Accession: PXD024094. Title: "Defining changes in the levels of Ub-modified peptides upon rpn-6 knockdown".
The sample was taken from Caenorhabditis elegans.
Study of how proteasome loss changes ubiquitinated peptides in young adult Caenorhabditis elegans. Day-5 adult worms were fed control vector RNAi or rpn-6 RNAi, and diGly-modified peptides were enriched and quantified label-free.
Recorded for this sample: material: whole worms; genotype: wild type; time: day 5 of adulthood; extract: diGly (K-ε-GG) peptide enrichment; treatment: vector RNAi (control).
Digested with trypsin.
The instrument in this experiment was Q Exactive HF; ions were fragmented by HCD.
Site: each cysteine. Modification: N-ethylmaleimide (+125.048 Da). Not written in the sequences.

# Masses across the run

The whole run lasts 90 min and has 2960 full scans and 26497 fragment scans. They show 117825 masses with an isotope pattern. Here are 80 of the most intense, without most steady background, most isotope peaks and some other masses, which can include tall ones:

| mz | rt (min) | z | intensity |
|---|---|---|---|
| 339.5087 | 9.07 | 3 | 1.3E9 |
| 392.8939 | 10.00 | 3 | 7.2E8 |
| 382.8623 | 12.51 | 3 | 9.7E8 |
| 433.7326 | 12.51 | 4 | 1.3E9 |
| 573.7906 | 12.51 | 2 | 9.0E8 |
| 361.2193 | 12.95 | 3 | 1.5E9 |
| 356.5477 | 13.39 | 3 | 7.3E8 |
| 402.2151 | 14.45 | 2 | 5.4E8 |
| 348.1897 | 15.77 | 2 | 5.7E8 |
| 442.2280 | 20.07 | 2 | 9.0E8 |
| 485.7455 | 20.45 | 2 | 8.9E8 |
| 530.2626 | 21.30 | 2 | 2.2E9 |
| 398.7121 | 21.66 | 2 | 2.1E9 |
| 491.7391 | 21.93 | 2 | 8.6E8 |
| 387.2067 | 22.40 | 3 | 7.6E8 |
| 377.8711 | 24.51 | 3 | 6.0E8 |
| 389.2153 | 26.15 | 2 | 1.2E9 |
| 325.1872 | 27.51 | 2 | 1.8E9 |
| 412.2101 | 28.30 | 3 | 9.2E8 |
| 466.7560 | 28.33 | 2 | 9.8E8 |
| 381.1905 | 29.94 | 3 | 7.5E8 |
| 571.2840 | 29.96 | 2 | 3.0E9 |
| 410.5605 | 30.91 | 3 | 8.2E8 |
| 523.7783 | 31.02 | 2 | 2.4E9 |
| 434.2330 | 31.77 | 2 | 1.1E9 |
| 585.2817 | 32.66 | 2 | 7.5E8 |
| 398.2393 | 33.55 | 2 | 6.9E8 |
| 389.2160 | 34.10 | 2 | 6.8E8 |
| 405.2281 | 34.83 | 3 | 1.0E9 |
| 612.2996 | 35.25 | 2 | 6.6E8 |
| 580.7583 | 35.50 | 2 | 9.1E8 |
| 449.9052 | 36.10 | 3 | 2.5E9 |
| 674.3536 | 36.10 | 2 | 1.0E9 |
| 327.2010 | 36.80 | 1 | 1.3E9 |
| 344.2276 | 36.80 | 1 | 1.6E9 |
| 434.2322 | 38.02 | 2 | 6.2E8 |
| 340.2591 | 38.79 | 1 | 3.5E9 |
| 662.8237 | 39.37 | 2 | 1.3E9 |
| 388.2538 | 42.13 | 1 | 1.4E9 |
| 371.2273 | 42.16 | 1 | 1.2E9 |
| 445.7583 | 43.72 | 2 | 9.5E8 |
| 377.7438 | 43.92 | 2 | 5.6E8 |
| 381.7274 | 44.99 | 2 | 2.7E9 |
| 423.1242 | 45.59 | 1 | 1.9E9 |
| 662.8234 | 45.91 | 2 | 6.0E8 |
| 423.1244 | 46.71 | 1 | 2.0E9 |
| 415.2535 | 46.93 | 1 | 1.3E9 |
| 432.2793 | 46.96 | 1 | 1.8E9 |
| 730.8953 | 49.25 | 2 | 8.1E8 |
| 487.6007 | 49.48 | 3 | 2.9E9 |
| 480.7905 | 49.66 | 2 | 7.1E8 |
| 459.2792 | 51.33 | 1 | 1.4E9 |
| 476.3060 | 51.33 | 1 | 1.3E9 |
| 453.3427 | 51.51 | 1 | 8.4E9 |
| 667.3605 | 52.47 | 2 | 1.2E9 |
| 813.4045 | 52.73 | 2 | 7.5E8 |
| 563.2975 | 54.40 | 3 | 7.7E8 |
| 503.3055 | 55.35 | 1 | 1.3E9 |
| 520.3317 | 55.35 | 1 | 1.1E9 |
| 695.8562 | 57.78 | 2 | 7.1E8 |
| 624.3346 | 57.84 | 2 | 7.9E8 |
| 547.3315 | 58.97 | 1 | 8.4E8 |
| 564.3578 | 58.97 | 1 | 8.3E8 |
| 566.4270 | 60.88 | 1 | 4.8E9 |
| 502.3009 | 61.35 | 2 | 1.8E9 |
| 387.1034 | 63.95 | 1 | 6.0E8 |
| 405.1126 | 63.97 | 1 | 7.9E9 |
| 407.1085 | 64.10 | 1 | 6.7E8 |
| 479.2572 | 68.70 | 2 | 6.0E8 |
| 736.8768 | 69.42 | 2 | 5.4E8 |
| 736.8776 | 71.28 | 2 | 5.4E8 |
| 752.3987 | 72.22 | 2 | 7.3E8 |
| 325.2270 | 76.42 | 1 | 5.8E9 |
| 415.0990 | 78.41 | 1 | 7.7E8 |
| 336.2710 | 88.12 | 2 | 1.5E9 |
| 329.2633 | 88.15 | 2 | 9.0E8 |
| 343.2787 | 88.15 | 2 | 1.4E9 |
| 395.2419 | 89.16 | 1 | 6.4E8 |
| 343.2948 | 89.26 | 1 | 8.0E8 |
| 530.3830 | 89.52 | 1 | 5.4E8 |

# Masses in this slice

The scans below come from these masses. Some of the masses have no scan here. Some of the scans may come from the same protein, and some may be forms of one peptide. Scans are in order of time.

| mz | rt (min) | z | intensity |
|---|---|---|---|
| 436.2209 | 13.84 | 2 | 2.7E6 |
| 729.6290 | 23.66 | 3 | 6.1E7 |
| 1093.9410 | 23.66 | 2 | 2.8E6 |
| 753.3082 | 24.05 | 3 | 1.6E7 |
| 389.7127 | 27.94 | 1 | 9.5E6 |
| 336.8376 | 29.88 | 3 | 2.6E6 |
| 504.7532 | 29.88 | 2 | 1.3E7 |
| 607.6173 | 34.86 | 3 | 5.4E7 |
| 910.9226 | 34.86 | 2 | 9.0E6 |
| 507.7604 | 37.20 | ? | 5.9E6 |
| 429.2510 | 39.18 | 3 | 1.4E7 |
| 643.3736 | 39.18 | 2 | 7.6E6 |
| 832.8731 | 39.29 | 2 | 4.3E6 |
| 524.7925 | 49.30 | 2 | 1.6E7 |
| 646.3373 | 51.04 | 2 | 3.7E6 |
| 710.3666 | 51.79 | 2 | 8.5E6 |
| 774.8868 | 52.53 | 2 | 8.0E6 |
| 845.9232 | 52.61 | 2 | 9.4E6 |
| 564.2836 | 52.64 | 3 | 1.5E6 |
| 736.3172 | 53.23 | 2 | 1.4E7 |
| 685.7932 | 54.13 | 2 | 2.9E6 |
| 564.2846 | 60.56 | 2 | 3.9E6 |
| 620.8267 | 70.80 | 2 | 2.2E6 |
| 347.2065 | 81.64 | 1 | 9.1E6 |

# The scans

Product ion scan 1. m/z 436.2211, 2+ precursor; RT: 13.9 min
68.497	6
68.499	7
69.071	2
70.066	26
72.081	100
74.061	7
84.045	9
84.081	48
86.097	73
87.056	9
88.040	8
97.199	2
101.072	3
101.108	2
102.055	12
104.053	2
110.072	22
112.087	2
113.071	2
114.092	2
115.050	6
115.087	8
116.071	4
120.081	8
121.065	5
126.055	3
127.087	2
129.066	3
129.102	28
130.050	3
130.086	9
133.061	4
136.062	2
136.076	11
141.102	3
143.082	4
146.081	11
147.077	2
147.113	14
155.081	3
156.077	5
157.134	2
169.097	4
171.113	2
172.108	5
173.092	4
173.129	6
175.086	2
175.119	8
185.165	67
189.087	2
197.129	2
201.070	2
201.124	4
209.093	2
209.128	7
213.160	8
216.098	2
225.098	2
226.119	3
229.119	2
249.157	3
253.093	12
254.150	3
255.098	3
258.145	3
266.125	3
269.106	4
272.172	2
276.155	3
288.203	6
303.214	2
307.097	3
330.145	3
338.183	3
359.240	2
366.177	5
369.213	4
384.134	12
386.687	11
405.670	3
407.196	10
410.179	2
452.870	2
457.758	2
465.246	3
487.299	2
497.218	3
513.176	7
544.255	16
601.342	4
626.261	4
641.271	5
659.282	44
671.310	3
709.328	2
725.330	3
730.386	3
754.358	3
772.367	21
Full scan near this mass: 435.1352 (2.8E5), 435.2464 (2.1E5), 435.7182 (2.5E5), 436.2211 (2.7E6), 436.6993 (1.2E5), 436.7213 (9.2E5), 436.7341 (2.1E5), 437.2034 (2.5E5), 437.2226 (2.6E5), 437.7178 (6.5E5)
Leading candidate: VIDHMEK, probability 0.99
From: Translationally-controlled tumor protein homolog (tct-1, Q93573)
Explained peaks: 147.11: y1+; 276.16: y2+; 407.20: y3+; 544.26: y4+; 659.28: y5+; 330.15: y5++; 772.37: y6+; 386.69: y6++; 213.16: b2+; 465.25: b4+; 725.33: b6+; 129.10: y1-H2O+; 130.09: y1-NH3+; 258.15: y2-H2O+; 641.27: y5-H2O+; 754.36: y6-H2O+; 185.17: a2+; 201.12: internal ID-CO; 225.10: internal DH-CO; 229.12: internal ID; 253.09: internal DH; 269.11: internal HM; 366.18: internal IDH; 384.13: internal DHM; 497.22: internal IDHM; 513.18: internal DHME; 72.08: Imm-V; 84.05: Imm-E-H2O; 84.08: Imm-K-NH3; 86.10: Imm-L/I; 88.04: Imm-D; 101.11: Imm-K; 102.06: Imm-E; 104.05: Imm-M; 110.07: Imm-H

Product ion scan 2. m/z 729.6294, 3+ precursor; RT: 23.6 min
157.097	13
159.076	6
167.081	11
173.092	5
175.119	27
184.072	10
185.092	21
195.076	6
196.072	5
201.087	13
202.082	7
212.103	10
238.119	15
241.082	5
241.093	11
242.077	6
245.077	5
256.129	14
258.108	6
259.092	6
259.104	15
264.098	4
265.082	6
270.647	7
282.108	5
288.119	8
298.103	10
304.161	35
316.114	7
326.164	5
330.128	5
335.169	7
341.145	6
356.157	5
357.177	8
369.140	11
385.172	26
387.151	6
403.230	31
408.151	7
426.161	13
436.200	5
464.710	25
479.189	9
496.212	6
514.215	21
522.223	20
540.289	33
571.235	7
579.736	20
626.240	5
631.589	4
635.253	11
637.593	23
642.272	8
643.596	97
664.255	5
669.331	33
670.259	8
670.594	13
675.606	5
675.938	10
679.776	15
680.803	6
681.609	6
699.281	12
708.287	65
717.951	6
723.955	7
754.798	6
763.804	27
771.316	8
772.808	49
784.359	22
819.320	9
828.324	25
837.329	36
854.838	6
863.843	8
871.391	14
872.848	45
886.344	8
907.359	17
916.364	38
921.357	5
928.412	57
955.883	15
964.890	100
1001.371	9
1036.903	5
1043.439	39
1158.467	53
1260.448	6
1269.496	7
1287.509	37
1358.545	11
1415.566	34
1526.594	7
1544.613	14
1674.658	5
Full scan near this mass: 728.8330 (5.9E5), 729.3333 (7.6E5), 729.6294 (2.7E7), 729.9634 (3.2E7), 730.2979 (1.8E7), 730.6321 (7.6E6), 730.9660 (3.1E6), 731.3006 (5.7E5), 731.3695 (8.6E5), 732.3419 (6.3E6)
Leading candidate: GSNPSAEEGAEDDGSDEHVER, probability 0.99
From: Translationally-controlled tumor protein homolog (tct-1, Q93573)
Explained peaks: 175.12: y1+; 304.16: y2+; 403.23: y3+; 540.29: y4+; 270.65: y4++; 669.33: y5+; 335.17: y5++; 784.36: y6+; 871.39: y7+; 436.20: y7++; 928.41: y8+; 464.71: y8++; 1043.44: y9+; 522.22: y9++; 1158.47: y10+; 579.74: y10++; 1287.51: y11+; 1358.55: y12+; 679.78: y12++; 1415.57: y13+; 708.29: y13++; 1544.61: y14+; 772.81: y14++; 837.33: y15++; 872.85: y16++; 916.36: y17++; 964.89: y18++; 643.60: y18+++; 681.61: y19+++; 259.10: b3+; 356.16: b4+; 326.16: y5-H2O++; 1269.50: y11-H2O+; 635.25: y11-H2O++; 699.28: y13-H2O++; 1526.59: y14-H2O+; 763.80: y14-H2O++; 828.32: y15-H2O++; 863.84: y16-H2O++; 907.36: y17-H2O++; 955.88: y18-H2O++; 241.09: b3-H2O+; 242.08: b3-NH3+; 426.16: b5-NH3+; 496.21: b6-H2O+; 626.24: b7-NH3+; 723.96: parent-NH3+++; 157.10: internal PS-CO; 159.08: internal SA; 167.08: internal PS-H2O; 173.09: internal AE-CO; 184.07: internal SN-H2O; 185.09: internal PS; 201.09: internal AE; 202.08: internal SN; 212.10: internal NP; 238.12: internal PSA-H2O; 241.08: internal EE-H2O; 245.08: internal ED; 256.13: internal PSA; 258.11: internal EGA; 259.09: internal EE; 288.12: internal SAE; 298.10: internal EEG-H2O; 316.11: internal EEG; 330.13: internal AEE; 385.17: internal PSAE; 387.15: internal AEEG; 514.22: internal PSAEE; 571.24: internal PSAEEG

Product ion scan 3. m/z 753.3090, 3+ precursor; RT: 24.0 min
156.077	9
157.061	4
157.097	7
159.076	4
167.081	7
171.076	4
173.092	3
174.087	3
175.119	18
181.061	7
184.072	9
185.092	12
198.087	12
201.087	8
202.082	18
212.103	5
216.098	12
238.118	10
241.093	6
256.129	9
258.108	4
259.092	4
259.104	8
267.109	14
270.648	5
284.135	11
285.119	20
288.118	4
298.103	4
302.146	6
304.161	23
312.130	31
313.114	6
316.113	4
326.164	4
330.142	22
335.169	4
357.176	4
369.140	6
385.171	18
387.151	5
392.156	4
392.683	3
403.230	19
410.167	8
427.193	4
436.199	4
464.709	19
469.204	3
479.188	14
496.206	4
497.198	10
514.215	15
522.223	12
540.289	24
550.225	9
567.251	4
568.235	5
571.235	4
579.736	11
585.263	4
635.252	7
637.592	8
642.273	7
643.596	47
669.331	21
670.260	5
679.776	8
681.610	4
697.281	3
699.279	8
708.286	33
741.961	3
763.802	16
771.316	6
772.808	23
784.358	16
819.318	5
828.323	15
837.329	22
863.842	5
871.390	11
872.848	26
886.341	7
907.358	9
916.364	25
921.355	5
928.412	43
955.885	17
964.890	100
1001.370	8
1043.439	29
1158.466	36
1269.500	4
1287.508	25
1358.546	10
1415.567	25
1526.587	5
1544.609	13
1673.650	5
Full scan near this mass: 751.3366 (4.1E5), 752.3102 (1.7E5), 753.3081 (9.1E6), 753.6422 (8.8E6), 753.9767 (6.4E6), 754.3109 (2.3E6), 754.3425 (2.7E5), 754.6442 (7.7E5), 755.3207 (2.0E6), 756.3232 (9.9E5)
Against scan 2, this peptide measures about 71.04 Da heavier. Shared peaks include that scan's y13++, y14+, y14++, y15++, y16++, y17++, y18++ and y19+++. Moved by the same mass: that scan's b3+ to 330.14 (b4+ here), b4+ to 427.19 (b5+ here).
Leading candidate: AGSNPSAEEGAEDDGSDEHVER, probability 0.99
From: Translationally-controlled tumor protein homolog (tct-1, Q93573)
Explained peaks: 175.12: y1+; 304.16: y2+; 403.23: y3+; 540.29: y4+; 270.65: y4++; 669.33: y5+; 335.17: y5++; 784.36: y6+; 392.68: y6++; 871.39: y7+; 436.20: y7++; 928.41: y8+; 464.71: y8++; 1043.44: y9+; 522.22: y9++; 1158.47: y10+; 579.74: y10++; 1287.51: y11+; 1358.55: y12+; 679.78: y12++; 1415.57: y13+; 708.29: y13++; 1544.61: y14+; 772.81: y14++; 1673.65: y15+; 837.33: y15++; 872.85: y16++; 916.36: y17++; 964.89: y18++; 681.61: y19+++; 216.10: b3+; 330.14: b4+; 427.19: b5+; 585.26: b7+; 326.16: y5-H2O++; 1269.50: y11-H2O+; 635.25: y11-H2O++; 699.28: y13-H2O++; 1526.59: y14-H2O+; 763.80: y14-H2O++; 828.32: y15-H2O++; 863.84: y16-H2O++; 907.36: y17-H2O++; 955.89: y18-H2O++; 198.09: b3-H2O+; 312.13: b4-H2O+; 313.11: b4-NH3+; 410.17: b5-NH3+; 497.20: b6-NH3+; 567.25: b7-H2O+; 568.24: b7-NH3+; 697.28: b8-NH3+; 302.15: a4+; 157.10: internal PS-CO; 159.08: internal SA; 167.08: internal PS-H2O; 173.09: internal AE-CO; 174.09: internal SN-CO; 184.07: internal SN-H2O; 185.09: internal PS; 201.09: internal AE; 202.08: internal SN; 212.10: internal NP; 238.12: internal PSA-H2O; 241.09: internal GSN-H2O; 256.13: internal PSA; 258.11: internal EGA; 259.09: internal EE; 259.10: internal GSN; 267.11: internal EH; 288.12: internal SAE; 298.10: internal EEG-H2O; 316.11: internal EEG; 385.17: internal PSAE; 387.15: internal AEEG; 514.22: internal PSAEE; 571.24: internal PSAEEG

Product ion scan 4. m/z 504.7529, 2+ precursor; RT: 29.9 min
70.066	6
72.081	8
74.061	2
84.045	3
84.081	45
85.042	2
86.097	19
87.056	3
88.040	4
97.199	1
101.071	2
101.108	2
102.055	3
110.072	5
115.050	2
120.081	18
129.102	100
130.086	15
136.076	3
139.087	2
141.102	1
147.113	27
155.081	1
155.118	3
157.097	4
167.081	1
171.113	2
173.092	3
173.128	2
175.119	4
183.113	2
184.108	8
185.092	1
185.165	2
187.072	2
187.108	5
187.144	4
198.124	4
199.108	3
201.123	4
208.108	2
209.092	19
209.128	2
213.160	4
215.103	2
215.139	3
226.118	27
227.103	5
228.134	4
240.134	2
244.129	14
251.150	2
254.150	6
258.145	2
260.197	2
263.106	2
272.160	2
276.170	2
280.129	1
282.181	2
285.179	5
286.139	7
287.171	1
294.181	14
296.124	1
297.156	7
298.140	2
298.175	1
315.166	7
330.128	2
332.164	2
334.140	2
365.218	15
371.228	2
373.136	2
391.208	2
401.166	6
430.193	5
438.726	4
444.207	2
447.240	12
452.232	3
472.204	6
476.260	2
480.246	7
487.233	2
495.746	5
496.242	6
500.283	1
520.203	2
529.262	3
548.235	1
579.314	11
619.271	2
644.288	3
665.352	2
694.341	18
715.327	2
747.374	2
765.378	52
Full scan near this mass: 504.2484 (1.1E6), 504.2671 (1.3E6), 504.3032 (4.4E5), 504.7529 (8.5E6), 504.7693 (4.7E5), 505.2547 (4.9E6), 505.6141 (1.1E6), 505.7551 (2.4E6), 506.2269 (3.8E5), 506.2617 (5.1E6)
Leading candidate: DKADVDAFK, probability 0.99
From: Translationally-controlled tumor protein homolog (tct-1, Q93573)
Explained peaks: 147.11: y1+; 294.18: y2+; 365.22: y3+; 480.25: y4+; 579.31: y5+; 694.34: y6+; 765.38: y7+; 447.24: y8++; 244.13: b2+; 315.17: b3+; 430.19: b4+; 529.26: b5+; 644.29: b6+; 715.33: b7+; 129.10: y1-H2O+; 130.09: y1-NH3+; 276.17: y2-H2O+; 747.37: y7-H2O+; 438.73: y8-NH3++; 226.12: b2-H2O+; 227.10: b2-NH3+; 297.16: b3-H2O+; 298.14: b3-NH3+; 88.04: a1+; 287.17: a3+; 495.75: parent-H2O++; 496.24: parent-NH3++; 187.07: internal AD; 187.11: internal DV-CO; 215.10: internal DV; 286.14: internal ADV; 330.13: internal DVD; 334.14: internal DAF; 401.17: internal ADVD; 72.08: Imm-V; 84.08: Imm-K-NH3; 101.11: Imm-K; 120.08: Imm-F

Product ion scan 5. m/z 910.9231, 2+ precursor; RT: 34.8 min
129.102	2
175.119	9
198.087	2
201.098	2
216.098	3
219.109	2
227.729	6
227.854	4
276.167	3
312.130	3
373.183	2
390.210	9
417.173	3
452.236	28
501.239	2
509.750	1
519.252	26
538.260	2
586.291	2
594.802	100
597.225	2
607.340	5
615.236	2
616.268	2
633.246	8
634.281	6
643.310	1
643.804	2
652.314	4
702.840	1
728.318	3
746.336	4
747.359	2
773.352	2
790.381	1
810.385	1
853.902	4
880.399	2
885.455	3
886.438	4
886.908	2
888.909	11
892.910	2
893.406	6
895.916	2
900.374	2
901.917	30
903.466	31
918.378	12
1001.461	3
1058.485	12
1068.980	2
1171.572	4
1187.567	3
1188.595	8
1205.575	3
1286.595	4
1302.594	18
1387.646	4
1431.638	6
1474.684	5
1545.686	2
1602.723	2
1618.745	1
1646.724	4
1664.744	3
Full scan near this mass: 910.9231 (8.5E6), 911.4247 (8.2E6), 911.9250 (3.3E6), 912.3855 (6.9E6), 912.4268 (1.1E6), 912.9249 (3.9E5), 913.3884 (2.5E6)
Leading candidate: GGSQSTDLGDLRDENTR, probability 0.99
From: Nucleolar GTP-binding protein 1 (nog-1, O44411)
Explained peaks: 175.12: y1+; 276.17: y2+; 390.21: y3+; 519.25: y4+; 634.28: y5+; 790.38: y6+; 903.47: y7+; 509.75: y8++; 538.26: y9++; 1188.60: y10+; 594.80: y10++; 652.31: y11++; 702.84: y12++; 810.39: y14++; 853.90: y15++; 417.17: b5+; 633.25: b7+; 746.34: b8+; 918.38: b10+; 1187.57: b12+; 1302.59: b13+; 1431.64: b14+; 1545.69: b15+; 1646.72: b16+; 373.18: y3-NH3+; 501.24: y4-H2O+; 616.27: y5-H2O+; 885.46: y7-H2O+; 886.44: y7-NH3+; 1001.46: y8-NH3+; 1058.49: y9-NH3+; 1171.57: y10-NH3+; 586.29: y10-NH3++; 1286.60: y11-NH3+; 643.31: y11-H2O++; 643.80: y11-NH3++; 1387.65: y12-NH3+; 1474.68: y13-NH3+; 1602.72: y14-NH3+; 312.13: b4-H2O+; 615.24: b7-H2O+; 728.32: b8-H2O+; 900.37: b10-H2O+; 901.92: parent-H2O++; 198.09: internal SQ-H2O; 216.10: internal SQ

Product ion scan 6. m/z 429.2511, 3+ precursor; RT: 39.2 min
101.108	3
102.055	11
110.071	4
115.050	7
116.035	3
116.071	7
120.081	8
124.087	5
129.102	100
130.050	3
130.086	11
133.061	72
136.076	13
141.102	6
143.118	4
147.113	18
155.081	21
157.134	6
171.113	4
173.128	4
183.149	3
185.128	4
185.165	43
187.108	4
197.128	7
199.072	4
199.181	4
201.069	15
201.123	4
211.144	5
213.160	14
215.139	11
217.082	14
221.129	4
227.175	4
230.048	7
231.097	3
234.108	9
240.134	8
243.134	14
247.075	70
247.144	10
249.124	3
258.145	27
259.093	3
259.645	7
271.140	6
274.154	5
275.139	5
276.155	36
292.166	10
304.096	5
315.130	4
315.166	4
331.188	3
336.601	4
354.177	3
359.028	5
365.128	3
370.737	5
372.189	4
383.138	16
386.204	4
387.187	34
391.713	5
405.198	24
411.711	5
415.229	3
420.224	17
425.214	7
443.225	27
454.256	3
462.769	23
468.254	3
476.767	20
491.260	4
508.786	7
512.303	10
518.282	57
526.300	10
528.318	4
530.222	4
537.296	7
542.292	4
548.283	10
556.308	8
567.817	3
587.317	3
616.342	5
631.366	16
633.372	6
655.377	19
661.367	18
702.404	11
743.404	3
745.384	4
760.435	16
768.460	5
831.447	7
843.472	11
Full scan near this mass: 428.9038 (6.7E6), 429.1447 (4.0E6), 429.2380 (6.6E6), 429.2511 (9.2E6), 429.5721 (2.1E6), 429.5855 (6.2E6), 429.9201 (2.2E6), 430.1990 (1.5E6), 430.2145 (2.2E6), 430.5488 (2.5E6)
Leading candidate: LVK(gg)EAIIEEK, probability 0.99
From: Translationally-controlled tumor protein homolog (tct-1, Q93573)
Explained peaks: 147.11: y1+; 276.16: y2+; 405.20: y3+; 518.28: y4+; 259.65: y4++; 631.37: y5+; 702.40: y6+; 831.45: y7+; 537.30: y8++; 213.16: b2+; 655.38: b5+; 768.46: b6+; 129.10: y1-H2O+; 130.09: y1-NH3+; 258.15: y2-H2O+; 387.19: y3-H2O+; 185.17: a2+; 425.21: internal K(gg)EA-H2O; 443.23: internal K(gg)EA; 542.29: internal VK(gg)EA; 556.31: internal K(gg)EAI; 101.11: Imm-K; 102.06: Imm-E

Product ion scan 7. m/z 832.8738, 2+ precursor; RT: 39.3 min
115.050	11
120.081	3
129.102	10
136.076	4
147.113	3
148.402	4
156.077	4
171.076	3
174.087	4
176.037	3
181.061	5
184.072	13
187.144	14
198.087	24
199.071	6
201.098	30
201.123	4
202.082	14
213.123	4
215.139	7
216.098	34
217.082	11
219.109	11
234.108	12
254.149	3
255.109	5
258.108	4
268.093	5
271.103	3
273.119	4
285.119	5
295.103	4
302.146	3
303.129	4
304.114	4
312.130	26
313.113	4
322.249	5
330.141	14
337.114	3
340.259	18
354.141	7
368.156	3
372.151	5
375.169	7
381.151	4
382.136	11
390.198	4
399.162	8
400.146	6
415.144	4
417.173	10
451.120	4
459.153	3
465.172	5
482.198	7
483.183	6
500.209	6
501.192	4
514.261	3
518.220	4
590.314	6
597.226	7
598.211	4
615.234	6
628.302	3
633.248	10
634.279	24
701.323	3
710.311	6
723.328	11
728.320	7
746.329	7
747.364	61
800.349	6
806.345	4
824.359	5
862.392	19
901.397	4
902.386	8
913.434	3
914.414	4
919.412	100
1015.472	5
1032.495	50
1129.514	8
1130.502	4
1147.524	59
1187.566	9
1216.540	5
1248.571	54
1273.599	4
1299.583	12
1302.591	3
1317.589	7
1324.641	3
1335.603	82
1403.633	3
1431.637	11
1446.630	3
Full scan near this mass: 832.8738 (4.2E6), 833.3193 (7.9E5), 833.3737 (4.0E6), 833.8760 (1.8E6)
Against scan 5, this peptide measures about 156.10 Da lighter. Shared peaks include scan 5's b5+, b7+, b8+, b12+, b13+ and b14+. Moved by the same mass: scan 5's y3+ to 234.11 (y2+ here), y6+ to 634.28 (y5+ here), y7+ to 747.36 (y6+ here), y10+ to 1032.50 (y9+ here).
Leading candidate: GGSQSTDLGDLRDENT, probability 0.99
From: Nucleolar GTP-binding protein 1 (nog-1, O44411)
Explained peaks: 234.11: y2+; 634.28: y5+; 747.36: y6+; 862.39: y7+; 919.41: y8+; 1032.50: y9+; 1147.52: y10+; 1248.57: y11+; 1335.60: y12+; 115.05: b2+; 202.08: b3+; 330.14: b4+; 417.17: b5+; 518.22: b6+; 633.25: b7+; 746.33: b8+; 1187.57: b12+; 1302.59: b13+; 1431.64: b14+; 216.10: y2-H2O+; 217.08: y2-NH3+; 901.40: y8-H2O+; 902.39: y8-NH3+; 1015.47: y9-NH3+; 1129.51: y10-H2O+; 1130.50: y10-NH3+; 1317.59: y12-H2O+; 1446.63: y13-NH3+; 723.33: y13-H2O++; 184.07: b3-H2O+; 312.13: b4-H2O+; 313.11: b4-NH3+; 399.16: b5-H2O+; 400.15: b5-NH3+; 500.21: b6-H2O+; 501.19: b6-NH3+; 615.23: b7-H2O+; 728.32: b8-H2O+; 174.09: a3+; 302.15: a4+; 1403.63: a14+; 824.36: parent-NH3++; 255.11: internal GSQ-H2O; 273.12: internal GSQ; 285.12: internal SQS-H2O; 303.13: internal SQS; 304.11: internal STD; 514.26: internal LRDE

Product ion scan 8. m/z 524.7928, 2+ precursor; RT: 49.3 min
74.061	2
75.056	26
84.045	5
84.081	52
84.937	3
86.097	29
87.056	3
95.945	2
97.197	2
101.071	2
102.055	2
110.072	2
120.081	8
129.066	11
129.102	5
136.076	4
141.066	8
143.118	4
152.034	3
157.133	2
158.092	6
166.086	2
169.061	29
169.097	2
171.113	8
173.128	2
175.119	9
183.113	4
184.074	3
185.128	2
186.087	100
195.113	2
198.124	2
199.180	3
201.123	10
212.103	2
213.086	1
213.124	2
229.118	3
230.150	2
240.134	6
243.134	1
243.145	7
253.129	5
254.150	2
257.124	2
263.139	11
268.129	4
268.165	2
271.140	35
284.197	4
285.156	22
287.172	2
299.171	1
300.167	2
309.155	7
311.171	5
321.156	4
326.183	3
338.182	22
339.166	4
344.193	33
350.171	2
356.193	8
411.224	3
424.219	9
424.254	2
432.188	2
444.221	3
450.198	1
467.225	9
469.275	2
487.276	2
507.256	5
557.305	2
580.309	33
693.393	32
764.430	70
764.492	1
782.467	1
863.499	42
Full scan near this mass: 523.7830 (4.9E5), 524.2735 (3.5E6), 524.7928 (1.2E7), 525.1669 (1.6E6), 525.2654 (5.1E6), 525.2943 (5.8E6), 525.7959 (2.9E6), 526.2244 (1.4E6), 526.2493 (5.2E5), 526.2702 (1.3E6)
Leading candidate: GQVAIIEYR, probability 0.99
From: Translationally-controlled tumor protein homolog (tct-1, Q93573)
Explained peaks: 175.12: y1+; 338.18: y2+; 467.23: y3+; 580.31: y4+; 693.39: y5+; 764.43: y6+; 863.50: y7+; 186.09: b2+; 285.16: b3+; 356.19: b4+; 469.28: b5+; 321.16: y2-NH3+; 450.20: y3-NH3+; 487.28: y8-H2O++; 169.06: b2-NH3+; 268.13: b3-NH3+; 339.17: b4-NH3+; 158.09: a2+; 143.12: internal VA-CO; 157.13: internal AI-CO; 171.11: internal VA; 185.13: internal AI; 243.13: internal IE; 284.20: internal VAI; 299.17: internal QVA; 84.05: Imm-E-H2O; 86.10: Imm-L/I; 101.07: Imm-Q; 102.06: Imm-E; 136.08: Imm-Y

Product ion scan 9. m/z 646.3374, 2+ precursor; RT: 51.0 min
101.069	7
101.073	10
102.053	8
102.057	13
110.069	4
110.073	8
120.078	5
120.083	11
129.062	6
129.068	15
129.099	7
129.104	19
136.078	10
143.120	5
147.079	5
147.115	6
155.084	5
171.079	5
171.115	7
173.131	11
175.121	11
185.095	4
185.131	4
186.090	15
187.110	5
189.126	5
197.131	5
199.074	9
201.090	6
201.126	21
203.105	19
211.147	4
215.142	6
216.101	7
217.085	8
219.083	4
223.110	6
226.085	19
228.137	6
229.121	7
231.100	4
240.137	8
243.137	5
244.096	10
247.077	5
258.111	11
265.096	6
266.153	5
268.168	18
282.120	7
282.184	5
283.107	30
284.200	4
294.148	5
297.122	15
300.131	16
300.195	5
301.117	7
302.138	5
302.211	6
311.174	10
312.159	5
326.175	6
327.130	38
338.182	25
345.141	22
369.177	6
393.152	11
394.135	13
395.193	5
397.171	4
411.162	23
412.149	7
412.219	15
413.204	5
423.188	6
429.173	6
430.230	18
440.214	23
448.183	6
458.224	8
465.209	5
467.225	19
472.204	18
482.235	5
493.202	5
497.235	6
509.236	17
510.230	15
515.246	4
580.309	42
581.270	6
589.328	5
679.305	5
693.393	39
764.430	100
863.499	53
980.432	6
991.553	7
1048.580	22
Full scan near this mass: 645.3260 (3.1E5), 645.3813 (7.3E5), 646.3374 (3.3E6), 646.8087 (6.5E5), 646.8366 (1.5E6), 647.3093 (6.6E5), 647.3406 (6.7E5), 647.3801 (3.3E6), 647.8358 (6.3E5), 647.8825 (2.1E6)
Against scan 8, the neutral mass is about 243.09 Da heavier. The peaks in common include scan 8's y1+, y2+, y3+, y4+, y5+, y6+ and y7+. Shifted by that mass: that scan's b2+ to 429.17 (b4+ here).
Leading candidate: ENGQVAIIEYR, probability 0.99
From: Translationally-controlled tumor protein homolog (tct-1, Q93573)
Explained peaks: 175.12: y1+; 338.18: y2+; 467.23: y3+; 580.31: y4+; 693.39: y5+; 764.43: y6+; 863.50: y7+; 991.55: y8+; 1048.58: y9+; 244.10: b2+; 301.12: b3+; 429.17: b4+; 226.09: b2-H2O+; 283.11: b3-H2O+; 411.16: b4-H2O+; 412.15: b4-NH3+; 510.23: b5-H2O+; 581.27: b6-H2O+; 102.05: a1+; 216.10: a2+; 300.13: internal NGQ; 136.08: Imm-Y

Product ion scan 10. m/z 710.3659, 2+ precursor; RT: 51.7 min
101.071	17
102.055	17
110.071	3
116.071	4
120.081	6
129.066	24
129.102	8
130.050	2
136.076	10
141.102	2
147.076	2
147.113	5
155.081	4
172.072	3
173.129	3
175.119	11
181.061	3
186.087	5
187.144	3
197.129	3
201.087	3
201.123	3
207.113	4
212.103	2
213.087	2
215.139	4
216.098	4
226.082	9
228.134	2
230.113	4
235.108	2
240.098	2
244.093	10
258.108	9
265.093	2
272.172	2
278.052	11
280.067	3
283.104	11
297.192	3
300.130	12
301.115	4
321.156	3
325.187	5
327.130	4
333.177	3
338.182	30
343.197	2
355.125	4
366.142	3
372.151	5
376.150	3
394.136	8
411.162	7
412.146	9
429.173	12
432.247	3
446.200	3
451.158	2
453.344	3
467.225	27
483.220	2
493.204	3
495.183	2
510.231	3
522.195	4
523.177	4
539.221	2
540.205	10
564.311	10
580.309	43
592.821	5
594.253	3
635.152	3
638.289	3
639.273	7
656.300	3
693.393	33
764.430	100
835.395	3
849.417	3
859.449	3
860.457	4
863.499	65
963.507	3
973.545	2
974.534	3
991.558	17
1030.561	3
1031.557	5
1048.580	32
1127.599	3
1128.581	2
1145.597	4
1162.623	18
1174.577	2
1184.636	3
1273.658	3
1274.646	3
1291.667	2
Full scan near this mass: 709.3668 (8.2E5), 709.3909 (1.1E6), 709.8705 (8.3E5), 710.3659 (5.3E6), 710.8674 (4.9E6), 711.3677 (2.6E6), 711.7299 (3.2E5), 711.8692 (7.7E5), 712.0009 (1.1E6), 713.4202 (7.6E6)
Against scan 9, this peptide measures about 128.06 Da heavier. Shared peaks include that scan's y2+, y3+, y4+, y5+, y6+, y7+, y8+ and y9+. Shifted by that mass: scan 9's b2+ to 372.15 (b4+ here), b3+ to 429.17 (b5+ here).
Leading candidate: GAENGQVAIIEYR, probability 0.99
From: Translationally-controlled tumor protein homolog (tct-1, Q93573)
Explained peaks: 175.12: y1+; 338.18: y2+; 467.23: y3+; 580.31: y4+; 693.39: y5+; 764.43: y6+; 863.50: y7+; 991.56: y8+; 1048.58: y9+; 1162.62: y10+; 1291.67: y11+; 129.07: b2+; 258.11: b3+; 372.15: b4+; 429.17: b5+; 656.30: b7+; 321.16: y2-NH3+; 973.55: y8-H2O+; 974.53: y8-NH3+; 1030.56: y9-H2O+; 1031.56: y9-NH3+; 1145.60: y10-NH3+; 1273.66: y11-H2O+; 1274.65: y11-NH3+; 240.10: b3-H2O+; 355.13: b4-NH3+; 411.16: b5-H2O+; 412.15: b5-NH3+; 539.22: b6-H2O+; 540.21: b6-NH3+; 638.29: b7-H2O+; 639.27: b7-NH3+; 101.07: a2+; 230.11: a3+; 172.07: internal NG; 186.09: internal GQ; 201.09: internal AE; 216.10: internal EN-CO; 226.08: internal EN-H2O; 228.13: internal QV; 244.09: internal EN; 283.10: internal ENG-H2O; 300.13: internal NGQ; 301.12: internal ENG; 102.06: Imm-E; 136.08: Imm-Y

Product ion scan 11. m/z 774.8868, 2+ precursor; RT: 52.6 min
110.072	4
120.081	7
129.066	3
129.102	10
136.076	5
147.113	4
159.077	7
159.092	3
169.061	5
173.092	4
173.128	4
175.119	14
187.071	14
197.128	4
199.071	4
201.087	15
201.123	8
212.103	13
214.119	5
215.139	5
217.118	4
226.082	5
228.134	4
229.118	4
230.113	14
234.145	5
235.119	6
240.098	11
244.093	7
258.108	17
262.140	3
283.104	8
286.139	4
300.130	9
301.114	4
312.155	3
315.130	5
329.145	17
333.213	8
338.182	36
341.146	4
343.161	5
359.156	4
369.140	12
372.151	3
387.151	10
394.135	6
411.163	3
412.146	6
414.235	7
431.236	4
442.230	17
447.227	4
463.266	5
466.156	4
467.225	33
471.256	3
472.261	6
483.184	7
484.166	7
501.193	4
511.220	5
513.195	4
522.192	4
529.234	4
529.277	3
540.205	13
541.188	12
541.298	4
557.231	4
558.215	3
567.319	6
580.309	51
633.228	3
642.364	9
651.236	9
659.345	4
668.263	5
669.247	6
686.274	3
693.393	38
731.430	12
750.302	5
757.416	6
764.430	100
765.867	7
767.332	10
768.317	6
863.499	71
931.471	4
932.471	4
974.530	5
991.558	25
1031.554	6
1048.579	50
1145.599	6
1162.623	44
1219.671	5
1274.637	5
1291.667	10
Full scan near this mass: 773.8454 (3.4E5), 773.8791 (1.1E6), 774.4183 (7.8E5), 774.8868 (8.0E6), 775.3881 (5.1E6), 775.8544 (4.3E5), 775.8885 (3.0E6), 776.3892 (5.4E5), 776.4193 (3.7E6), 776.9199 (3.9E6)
Compared with scan 10, this peptide measures about 129.04 Da heavier. Shared peaks include scan 10's y4+, y5+, y6+, y7+, y8+, y9+, y10+ and y11+. Shifted by that mass: that scan's b2+ to 258.11 (b3+ here), b3+ to 387.15 (b4+ here), b4+ to 501.19 (b5+ here), b5+ to 558.22 (b6+ here).
Leading candidate: EGAENGQVAIIEYR, probability 0.99
From: Translationally-controlled tumor protein homolog (tct-1, Q93573)
Explained peaks: 175.12: y1+; 338.18: y2+; 467.23: y3+; 580.31: y4+; 693.39: y5+; 764.43: y6+; 863.50: y7+; 991.56: y8+; 1048.58: y9+; 1162.62: y10+; 1291.67: y11+; 187.07: b2+; 258.11: b3+; 387.15: b4+; 501.19: b5+; 558.22: b6+; 686.27: b7+; 974.53: y8-NH3+; 1031.55: y9-NH3+; 1145.60: y10-NH3+; 1274.64: y11-NH3+; 169.06: b2-H2O+; 240.10: b3-H2O+; 369.14: b4-H2O+; 483.18: b5-H2O+; 484.17: b5-NH3+; 540.21: b6-H2O+; 541.19: b6-NH3+; 668.26: b7-H2O+; 669.25: b7-NH3+; 767.33: b8-H2O+; 768.32: b8-NH3+; 159.08: a2+; 230.11: a3+; 359.16: a4+; 129.07: internal GA; 173.09: internal AE-CO; 201.09: internal AE; 226.08: internal EN-H2O; 228.13: internal QV; 244.09: internal EN; 283.10: internal ENG-H2O; 300.13: internal NGQ; 301.11: internal ENG; 315.13: internal AEN; 372.15: internal GAEN; 136.08: Imm-Y

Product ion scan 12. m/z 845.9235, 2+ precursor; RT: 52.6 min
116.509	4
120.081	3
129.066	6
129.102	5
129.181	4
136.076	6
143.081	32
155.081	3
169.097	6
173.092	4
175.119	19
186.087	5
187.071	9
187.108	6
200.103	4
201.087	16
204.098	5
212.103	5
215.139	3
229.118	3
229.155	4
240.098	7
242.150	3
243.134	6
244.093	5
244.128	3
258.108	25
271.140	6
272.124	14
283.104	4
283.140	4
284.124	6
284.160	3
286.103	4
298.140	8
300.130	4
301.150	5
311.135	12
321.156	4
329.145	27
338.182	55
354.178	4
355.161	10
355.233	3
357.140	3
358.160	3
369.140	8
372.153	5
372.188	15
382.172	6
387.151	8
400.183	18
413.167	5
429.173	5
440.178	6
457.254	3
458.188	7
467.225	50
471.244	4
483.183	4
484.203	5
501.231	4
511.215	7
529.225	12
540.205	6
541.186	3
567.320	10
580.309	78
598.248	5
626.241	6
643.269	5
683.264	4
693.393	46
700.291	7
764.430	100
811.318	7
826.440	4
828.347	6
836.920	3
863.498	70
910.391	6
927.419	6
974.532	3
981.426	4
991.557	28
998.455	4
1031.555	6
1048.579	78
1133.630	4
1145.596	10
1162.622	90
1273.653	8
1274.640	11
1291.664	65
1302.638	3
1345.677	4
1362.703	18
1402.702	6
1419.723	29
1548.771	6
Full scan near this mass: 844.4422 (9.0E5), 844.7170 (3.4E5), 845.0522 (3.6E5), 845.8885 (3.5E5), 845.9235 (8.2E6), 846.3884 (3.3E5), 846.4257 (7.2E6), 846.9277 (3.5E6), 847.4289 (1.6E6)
Against scan 11, the neutral mass is about 142.07 Da heavier. The peaks in common include scan 11's y4+, y5+, y6+, y7+, y8+, y9+, y10+ and y11+. Moved by the same mass: scan 11's b2+ to 329.15 (b4+ here), b3+ to 400.18 (b5+ here), b4+ to 529.23 (b6+ here), b5+ to 643.27 (b7+ here), b6+ to 700.29 (b8+ here).
Leading candidate: AAEGAENGQVAIIEYR, probability 0.99
From: Translationally-controlled tumor protein homolog (tct-1, Q93573)
Explained peaks: 175.12: y1+; 338.18: y2+; 467.23: y3+; 580.31: y4+; 693.39: y5+; 764.43: y6+; 863.50: y7+; 991.56: y8+; 1048.58: y9+; 1162.62: y10+; 1291.66: y11+; 1362.70: y12+; 1419.72: y13+; 1548.77: y14+; 143.08: b2+; 272.12: b3+; 329.15: b4+; 400.18: b5+; 529.23: b6+; 643.27: b7+; 700.29: b8+; 828.35: b9+; 927.42: b10+; 998.46: b11+; 321.16: y2-NH3+; 974.53: y8-NH3+; 1031.56: y9-NH3+; 1145.60: y10-NH3+; 1273.65: y11-H2O+; 1274.64: y11-NH3+; 1345.68: y12-NH3+; 1402.70: y13-NH3+; 311.14: b4-H2O+; 382.17: b5-H2O+; 511.22: b6-H2O+; 626.24: b7-NH3+; 683.26: b8-NH3+; 811.32: b9-NH3+; 910.39: b10-NH3+; 981.43: b11-NH3+; 244.13: a3+; 301.15: a4+; 372.19: a5+; 501.23: a6+; 836.92: parent-H2O++; 129.07: internal GA; 173.09: internal AE-CO; 186.09: internal GQ; 187.07: internal EG; 201.09: internal AE; 215.14: internal IE-CO; 240.10: internal AEG-H2O; 243.13: internal IE; 244.09: internal EN; 258.11: internal AEG; 300.13: internal NGQ; 372.15: internal GAEN; 387.15: internal EGAE; 429.17: internal ENGQ; 136.08: Imm-Y

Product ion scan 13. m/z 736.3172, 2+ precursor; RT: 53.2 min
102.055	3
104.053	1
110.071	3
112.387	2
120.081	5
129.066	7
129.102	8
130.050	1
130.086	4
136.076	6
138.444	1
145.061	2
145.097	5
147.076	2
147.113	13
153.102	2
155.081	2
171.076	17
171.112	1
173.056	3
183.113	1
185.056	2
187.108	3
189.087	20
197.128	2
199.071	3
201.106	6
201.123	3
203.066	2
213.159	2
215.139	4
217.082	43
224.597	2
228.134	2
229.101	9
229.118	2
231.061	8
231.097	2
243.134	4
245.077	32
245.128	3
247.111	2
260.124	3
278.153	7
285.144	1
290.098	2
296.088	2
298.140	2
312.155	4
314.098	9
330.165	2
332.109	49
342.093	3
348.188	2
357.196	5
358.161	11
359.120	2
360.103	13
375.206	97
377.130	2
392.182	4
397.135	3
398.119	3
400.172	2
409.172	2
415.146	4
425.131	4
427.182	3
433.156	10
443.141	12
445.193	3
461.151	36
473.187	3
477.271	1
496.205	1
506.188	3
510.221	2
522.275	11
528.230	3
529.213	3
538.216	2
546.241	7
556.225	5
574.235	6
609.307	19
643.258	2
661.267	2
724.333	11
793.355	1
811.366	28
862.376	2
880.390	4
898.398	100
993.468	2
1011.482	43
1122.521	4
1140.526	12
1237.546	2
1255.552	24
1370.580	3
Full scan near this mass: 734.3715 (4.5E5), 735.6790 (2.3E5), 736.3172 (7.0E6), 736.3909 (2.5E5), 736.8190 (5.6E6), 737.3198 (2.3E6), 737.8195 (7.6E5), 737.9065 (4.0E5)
Leading candidate: TDDELSSDSFPMK, probability 0.99
From: Translationally-controlled tumor protein homolog (tct-1, Q93573)
Explained peaks: 147.11: y1+; 278.15: y2+; 375.21: y3+; 522.28: y4+; 609.31: y5+; 724.33: y6+; 811.37: y7+; 898.40: y8+; 1011.48: y9+; 1140.53: y10+; 1255.55: y11+; 1370.58: y12+; 217.08: b2+; 332.11: b3+; 461.15: b4+; 574.24: b5+; 661.27: b6+; 129.10: y1-H2O+; 130.09: y1-NH3+; 357.20: y3-H2O+; 793.36: y7-H2O+; 880.39: y8-H2O+; 993.47: y9-H2O+; 1122.52: y10-H2O+; 1237.55: y11-H2O+; 199.07: b2-H2O+; 314.10: b3-H2O+; 443.14: b4-H2O+; 556.23: b5-H2O+; 643.26: b6-H2O+; 189.09: a2+; 433.16: a4+; 546.24: a5+; 183.11: internal LS-H2O; 185.06: internal SD-H2O; 201.11: internal PM-CO; 201.12: internal LS; 203.07: internal SD; 215.14: internal EL-CO; 229.10: internal PM; 231.06: internal DD; 243.13: internal EL; 245.08: internal DE; 245.13: internal FP; 290.10: internal SSD; 312.16: internal ELS-H2O; 330.17: internal ELS; 342.09: internal DDE-H2O; 358.16: internal DEL; 360.10: internal DDE; 377.13: internal SSDS; 445.19: internal DELS; 473.19: internal DDEL; 102.06: Imm-E; 104.05: Imm-M; 120.08: Imm-F

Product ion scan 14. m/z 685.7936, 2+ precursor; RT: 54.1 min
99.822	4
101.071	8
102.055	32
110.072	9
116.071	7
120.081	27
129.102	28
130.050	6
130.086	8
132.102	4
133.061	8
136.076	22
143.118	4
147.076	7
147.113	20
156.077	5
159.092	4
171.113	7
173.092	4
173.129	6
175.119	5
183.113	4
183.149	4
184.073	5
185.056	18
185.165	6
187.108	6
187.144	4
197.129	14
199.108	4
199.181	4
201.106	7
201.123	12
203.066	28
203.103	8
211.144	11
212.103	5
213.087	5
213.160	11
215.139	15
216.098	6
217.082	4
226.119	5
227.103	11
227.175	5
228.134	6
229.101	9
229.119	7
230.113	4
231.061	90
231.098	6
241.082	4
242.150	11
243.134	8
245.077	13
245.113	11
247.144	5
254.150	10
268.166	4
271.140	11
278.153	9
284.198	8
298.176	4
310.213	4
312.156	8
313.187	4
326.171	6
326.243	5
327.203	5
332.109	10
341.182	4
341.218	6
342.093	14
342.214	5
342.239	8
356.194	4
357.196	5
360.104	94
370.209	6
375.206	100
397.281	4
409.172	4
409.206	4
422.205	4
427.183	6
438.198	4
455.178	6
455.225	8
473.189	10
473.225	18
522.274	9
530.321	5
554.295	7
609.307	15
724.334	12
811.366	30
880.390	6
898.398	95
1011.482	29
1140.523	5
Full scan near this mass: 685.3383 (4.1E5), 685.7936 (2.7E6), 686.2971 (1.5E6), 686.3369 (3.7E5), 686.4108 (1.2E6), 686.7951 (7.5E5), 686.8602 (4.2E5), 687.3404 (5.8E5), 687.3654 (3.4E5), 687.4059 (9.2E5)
Relative to scan 13, the neutral mass is about 101.05 Da lighter. Shared peaks include that scan's y3+, y4+, y5+, y6+, y7+, y8+, y9+ and y10+. Shifted by that mass: scan 13's b3+ to 231.06 (b2+ here), b4+ to 360.10 (b3+ here), b5+ to 473.19 (b4+ here).
Leading candidate: DDELSSDSFPMK, probability 0.99
From: Translationally-controlled tumor protein homolog (tct-1, Q93573)
Explained peaks: 147.11: y1+; 278.15: y2+; 375.21: y3+; 522.27: y4+; 609.31: y5+; 724.33: y6+; 811.37: y7+; 898.40: y8+; 1011.48: y9+; 1140.52: y10+; 231.06: b2+; 360.10: b3+; 473.19: b4+; 129.10: y1-H2O+; 130.09: y1-NH3+; 357.20: y3-H2O+; 880.39: y8-H2O+; 342.09: b3-H2O+; 455.18: b4-H2O+; 203.07: a2+; 332.11: a3+; 173.13: internal LS-CO; 183.11: internal LS-H2O; 201.11: internal PM-CO; 201.12: internal LS; 215.14: internal EL-CO; 217.08: internal DE-CO; 229.10: internal PM; 243.13: internal EL; 245.08: internal DE; 102.06: Imm-E; 120.08: Imm-F

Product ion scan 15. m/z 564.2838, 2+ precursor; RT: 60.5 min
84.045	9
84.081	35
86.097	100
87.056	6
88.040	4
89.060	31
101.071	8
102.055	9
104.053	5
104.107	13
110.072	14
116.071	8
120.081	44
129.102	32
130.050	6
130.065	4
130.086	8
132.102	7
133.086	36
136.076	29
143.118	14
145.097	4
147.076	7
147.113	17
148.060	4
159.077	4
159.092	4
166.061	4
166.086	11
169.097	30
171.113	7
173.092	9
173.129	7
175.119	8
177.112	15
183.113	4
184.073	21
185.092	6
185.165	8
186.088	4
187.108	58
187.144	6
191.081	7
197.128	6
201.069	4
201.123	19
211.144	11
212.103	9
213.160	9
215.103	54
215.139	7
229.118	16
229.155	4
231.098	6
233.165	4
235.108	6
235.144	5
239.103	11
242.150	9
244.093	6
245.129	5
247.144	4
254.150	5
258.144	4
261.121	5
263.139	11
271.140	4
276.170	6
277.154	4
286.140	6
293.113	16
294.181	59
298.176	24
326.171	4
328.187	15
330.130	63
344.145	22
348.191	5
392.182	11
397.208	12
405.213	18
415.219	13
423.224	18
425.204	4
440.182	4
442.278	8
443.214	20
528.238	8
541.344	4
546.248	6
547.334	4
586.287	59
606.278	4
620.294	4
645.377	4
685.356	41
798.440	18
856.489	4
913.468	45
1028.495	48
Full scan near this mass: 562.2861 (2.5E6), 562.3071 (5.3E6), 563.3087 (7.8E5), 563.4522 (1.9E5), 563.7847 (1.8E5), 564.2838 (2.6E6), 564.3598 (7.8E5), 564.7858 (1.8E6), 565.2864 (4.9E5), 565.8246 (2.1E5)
Leading candidate: VDDLVYEFK, probability 0.99
From: Translationally-controlled tumor protein homolog (tct-1, Q93573)
Explained peaks: 147.11: y1+; 294.18: y2+; 423.22: y3+; 586.29: y4+; 685.36: y5+; 798.44: y6+; 913.47: y7+; 1028.50: y8+; 215.10: b2+; 330.13: b3+; 443.21: b4+; 129.10: y1-H2O+; 130.09: y1-NH3+; 276.17: y2-H2O+; 277.15: y2-NH3+; 405.21: y3-H2O+; 425.20: b4-H2O+; 187.11: a2+; 415.22: a4+; 185.17: internal LV-CO; 201.12: internal DL-CO; 213.16: internal LV; 229.12: internal DL; 235.14: internal VY-CO; 263.14: internal VY; 293.11: internal YE; 328.19: internal DLV; 344.15: internal DDL; 392.18: internal VYE; 440.18: internal YEF; 84.05: Imm-E-H2O; 84.08: Imm-K-NH3; 86.10: Imm-L/I; 88.04: Imm-D; 102.06: Imm-E; 120.08: Imm-F; 136.08: Imm-Y

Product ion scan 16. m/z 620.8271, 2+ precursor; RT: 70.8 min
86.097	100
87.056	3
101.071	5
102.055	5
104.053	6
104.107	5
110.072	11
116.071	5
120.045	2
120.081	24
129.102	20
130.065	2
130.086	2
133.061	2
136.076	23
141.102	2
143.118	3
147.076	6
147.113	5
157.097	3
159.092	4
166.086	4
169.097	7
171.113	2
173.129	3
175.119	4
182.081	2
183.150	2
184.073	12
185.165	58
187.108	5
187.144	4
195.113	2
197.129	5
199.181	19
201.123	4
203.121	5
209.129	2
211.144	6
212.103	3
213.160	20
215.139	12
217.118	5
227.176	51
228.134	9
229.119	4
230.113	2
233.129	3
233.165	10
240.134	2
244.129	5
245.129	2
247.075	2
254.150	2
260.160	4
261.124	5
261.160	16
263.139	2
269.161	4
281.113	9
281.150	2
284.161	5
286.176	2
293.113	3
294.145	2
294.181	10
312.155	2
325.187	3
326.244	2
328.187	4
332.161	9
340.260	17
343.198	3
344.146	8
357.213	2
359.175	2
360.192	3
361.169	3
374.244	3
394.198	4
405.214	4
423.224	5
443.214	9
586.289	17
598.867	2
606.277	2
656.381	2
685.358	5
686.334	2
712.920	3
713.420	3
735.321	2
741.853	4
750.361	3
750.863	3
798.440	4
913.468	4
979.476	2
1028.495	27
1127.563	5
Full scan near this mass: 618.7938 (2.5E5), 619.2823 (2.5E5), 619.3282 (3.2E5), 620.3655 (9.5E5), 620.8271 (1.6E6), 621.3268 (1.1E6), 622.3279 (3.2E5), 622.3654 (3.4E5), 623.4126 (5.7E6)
Against scan 15, the neutral mass is about 113.09 Da heavier. The peaks in common include scan 15's y1+, y2+, y3+, y4+, y5+, y6+, y7+ and y8+. Shifted by that mass: scan 15's b2+ to 328.19 (b3+ here), b3+ to 443.21 (b4+ here).
Leading candidate: LVDDLVYEFK, probability 0.99
From: Translationally-controlled tumor protein homolog (tct-1, Q93573)
Explained peaks: 147.11: y1+; 294.18: y2+; 423.22: y3+; 586.29: y4+; 685.36: y5+; 798.44: y6+; 913.47: y7+; 1028.50: y8+; 1127.56: y9+; 213.16: b2+; 328.19: b3+; 443.21: b4+; 129.10: y1-H2O+; 130.09: y1-NH3+; 405.21: y3-H2O+; 185.17: a2+; 201.12: internal DL-CO; 229.12: internal DL; 263.14: internal VY; 293.11: internal YE; 344.15: internal DDL; 86.10: Imm-L/I; 102.06: Imm-E; 120.08: Imm-F; 136.08: Imm-Y

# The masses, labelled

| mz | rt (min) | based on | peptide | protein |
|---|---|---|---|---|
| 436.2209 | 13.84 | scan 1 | VIDHMEK | tct-1 |
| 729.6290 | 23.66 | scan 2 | GSNPSAEEGAEDDGSDEHVER | tct-1 |
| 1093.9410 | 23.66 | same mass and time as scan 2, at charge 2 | GSNPSAEEGAEDDGSDEHVER | tct-1 |
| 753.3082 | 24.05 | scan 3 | AGSNPSAEEGAEDDGSDEHVER | tct-1 |
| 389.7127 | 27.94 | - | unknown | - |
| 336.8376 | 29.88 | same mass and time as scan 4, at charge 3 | DKADVDAFK | tct-1 |
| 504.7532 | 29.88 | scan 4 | DKADVDAFK | tct-1 |
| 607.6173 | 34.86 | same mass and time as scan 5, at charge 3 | GGSQSTDLGDLRDENTR | nog-1 |
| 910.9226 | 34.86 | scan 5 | GGSQSTDLGDLRDENTR | nog-1 |
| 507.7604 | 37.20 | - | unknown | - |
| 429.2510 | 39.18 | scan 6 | LVK(gg)EAIIEEK | tct-1 |
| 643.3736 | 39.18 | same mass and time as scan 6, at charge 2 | LVK(gg)EAIIEEK | tct-1 |
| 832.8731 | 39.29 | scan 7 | GGSQSTDLGDLRDENT | nog-1 |
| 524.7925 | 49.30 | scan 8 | GQVAIIEYR | tct-1 |
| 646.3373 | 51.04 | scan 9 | ENGQVAIIEYR | tct-1 |
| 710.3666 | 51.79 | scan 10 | GAENGQVAIIEYR | tct-1 |
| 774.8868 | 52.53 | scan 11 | EGAENGQVAIIEYR | tct-1 |
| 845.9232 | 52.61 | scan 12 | AAEGAENGQVAIIEYR | tct-1 |
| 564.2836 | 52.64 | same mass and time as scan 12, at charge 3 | AAEGAENGQVAIIEYR | tct-1 |
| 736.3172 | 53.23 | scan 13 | TDDELSSDSFPMK | tct-1 |
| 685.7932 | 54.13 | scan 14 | DDELSSDSFPMK | tct-1 |
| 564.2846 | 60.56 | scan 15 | VDDLVYEFK | tct-1 |
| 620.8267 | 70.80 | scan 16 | LVDDLVYEFK | tct-1 |
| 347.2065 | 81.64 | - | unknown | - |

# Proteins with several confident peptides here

- Scans 1, 2, 3, 4, 6, 8, 9, 10, 11, 12, 13, 14, 15 and 16: 14 peptides of Translationally-controlled tumor protein homolog (tct-1, Q93573). These scans cover residues 9-31, 45-66, 99-105, 109-117, 144-159 and 171-180 of its 181 residues.
- Scans 5 and 7: 2 peptides of Nucleolar GTP-binding protein 1 (nog-1, O44411). These scans cover residues 428-444 of its 681 residues.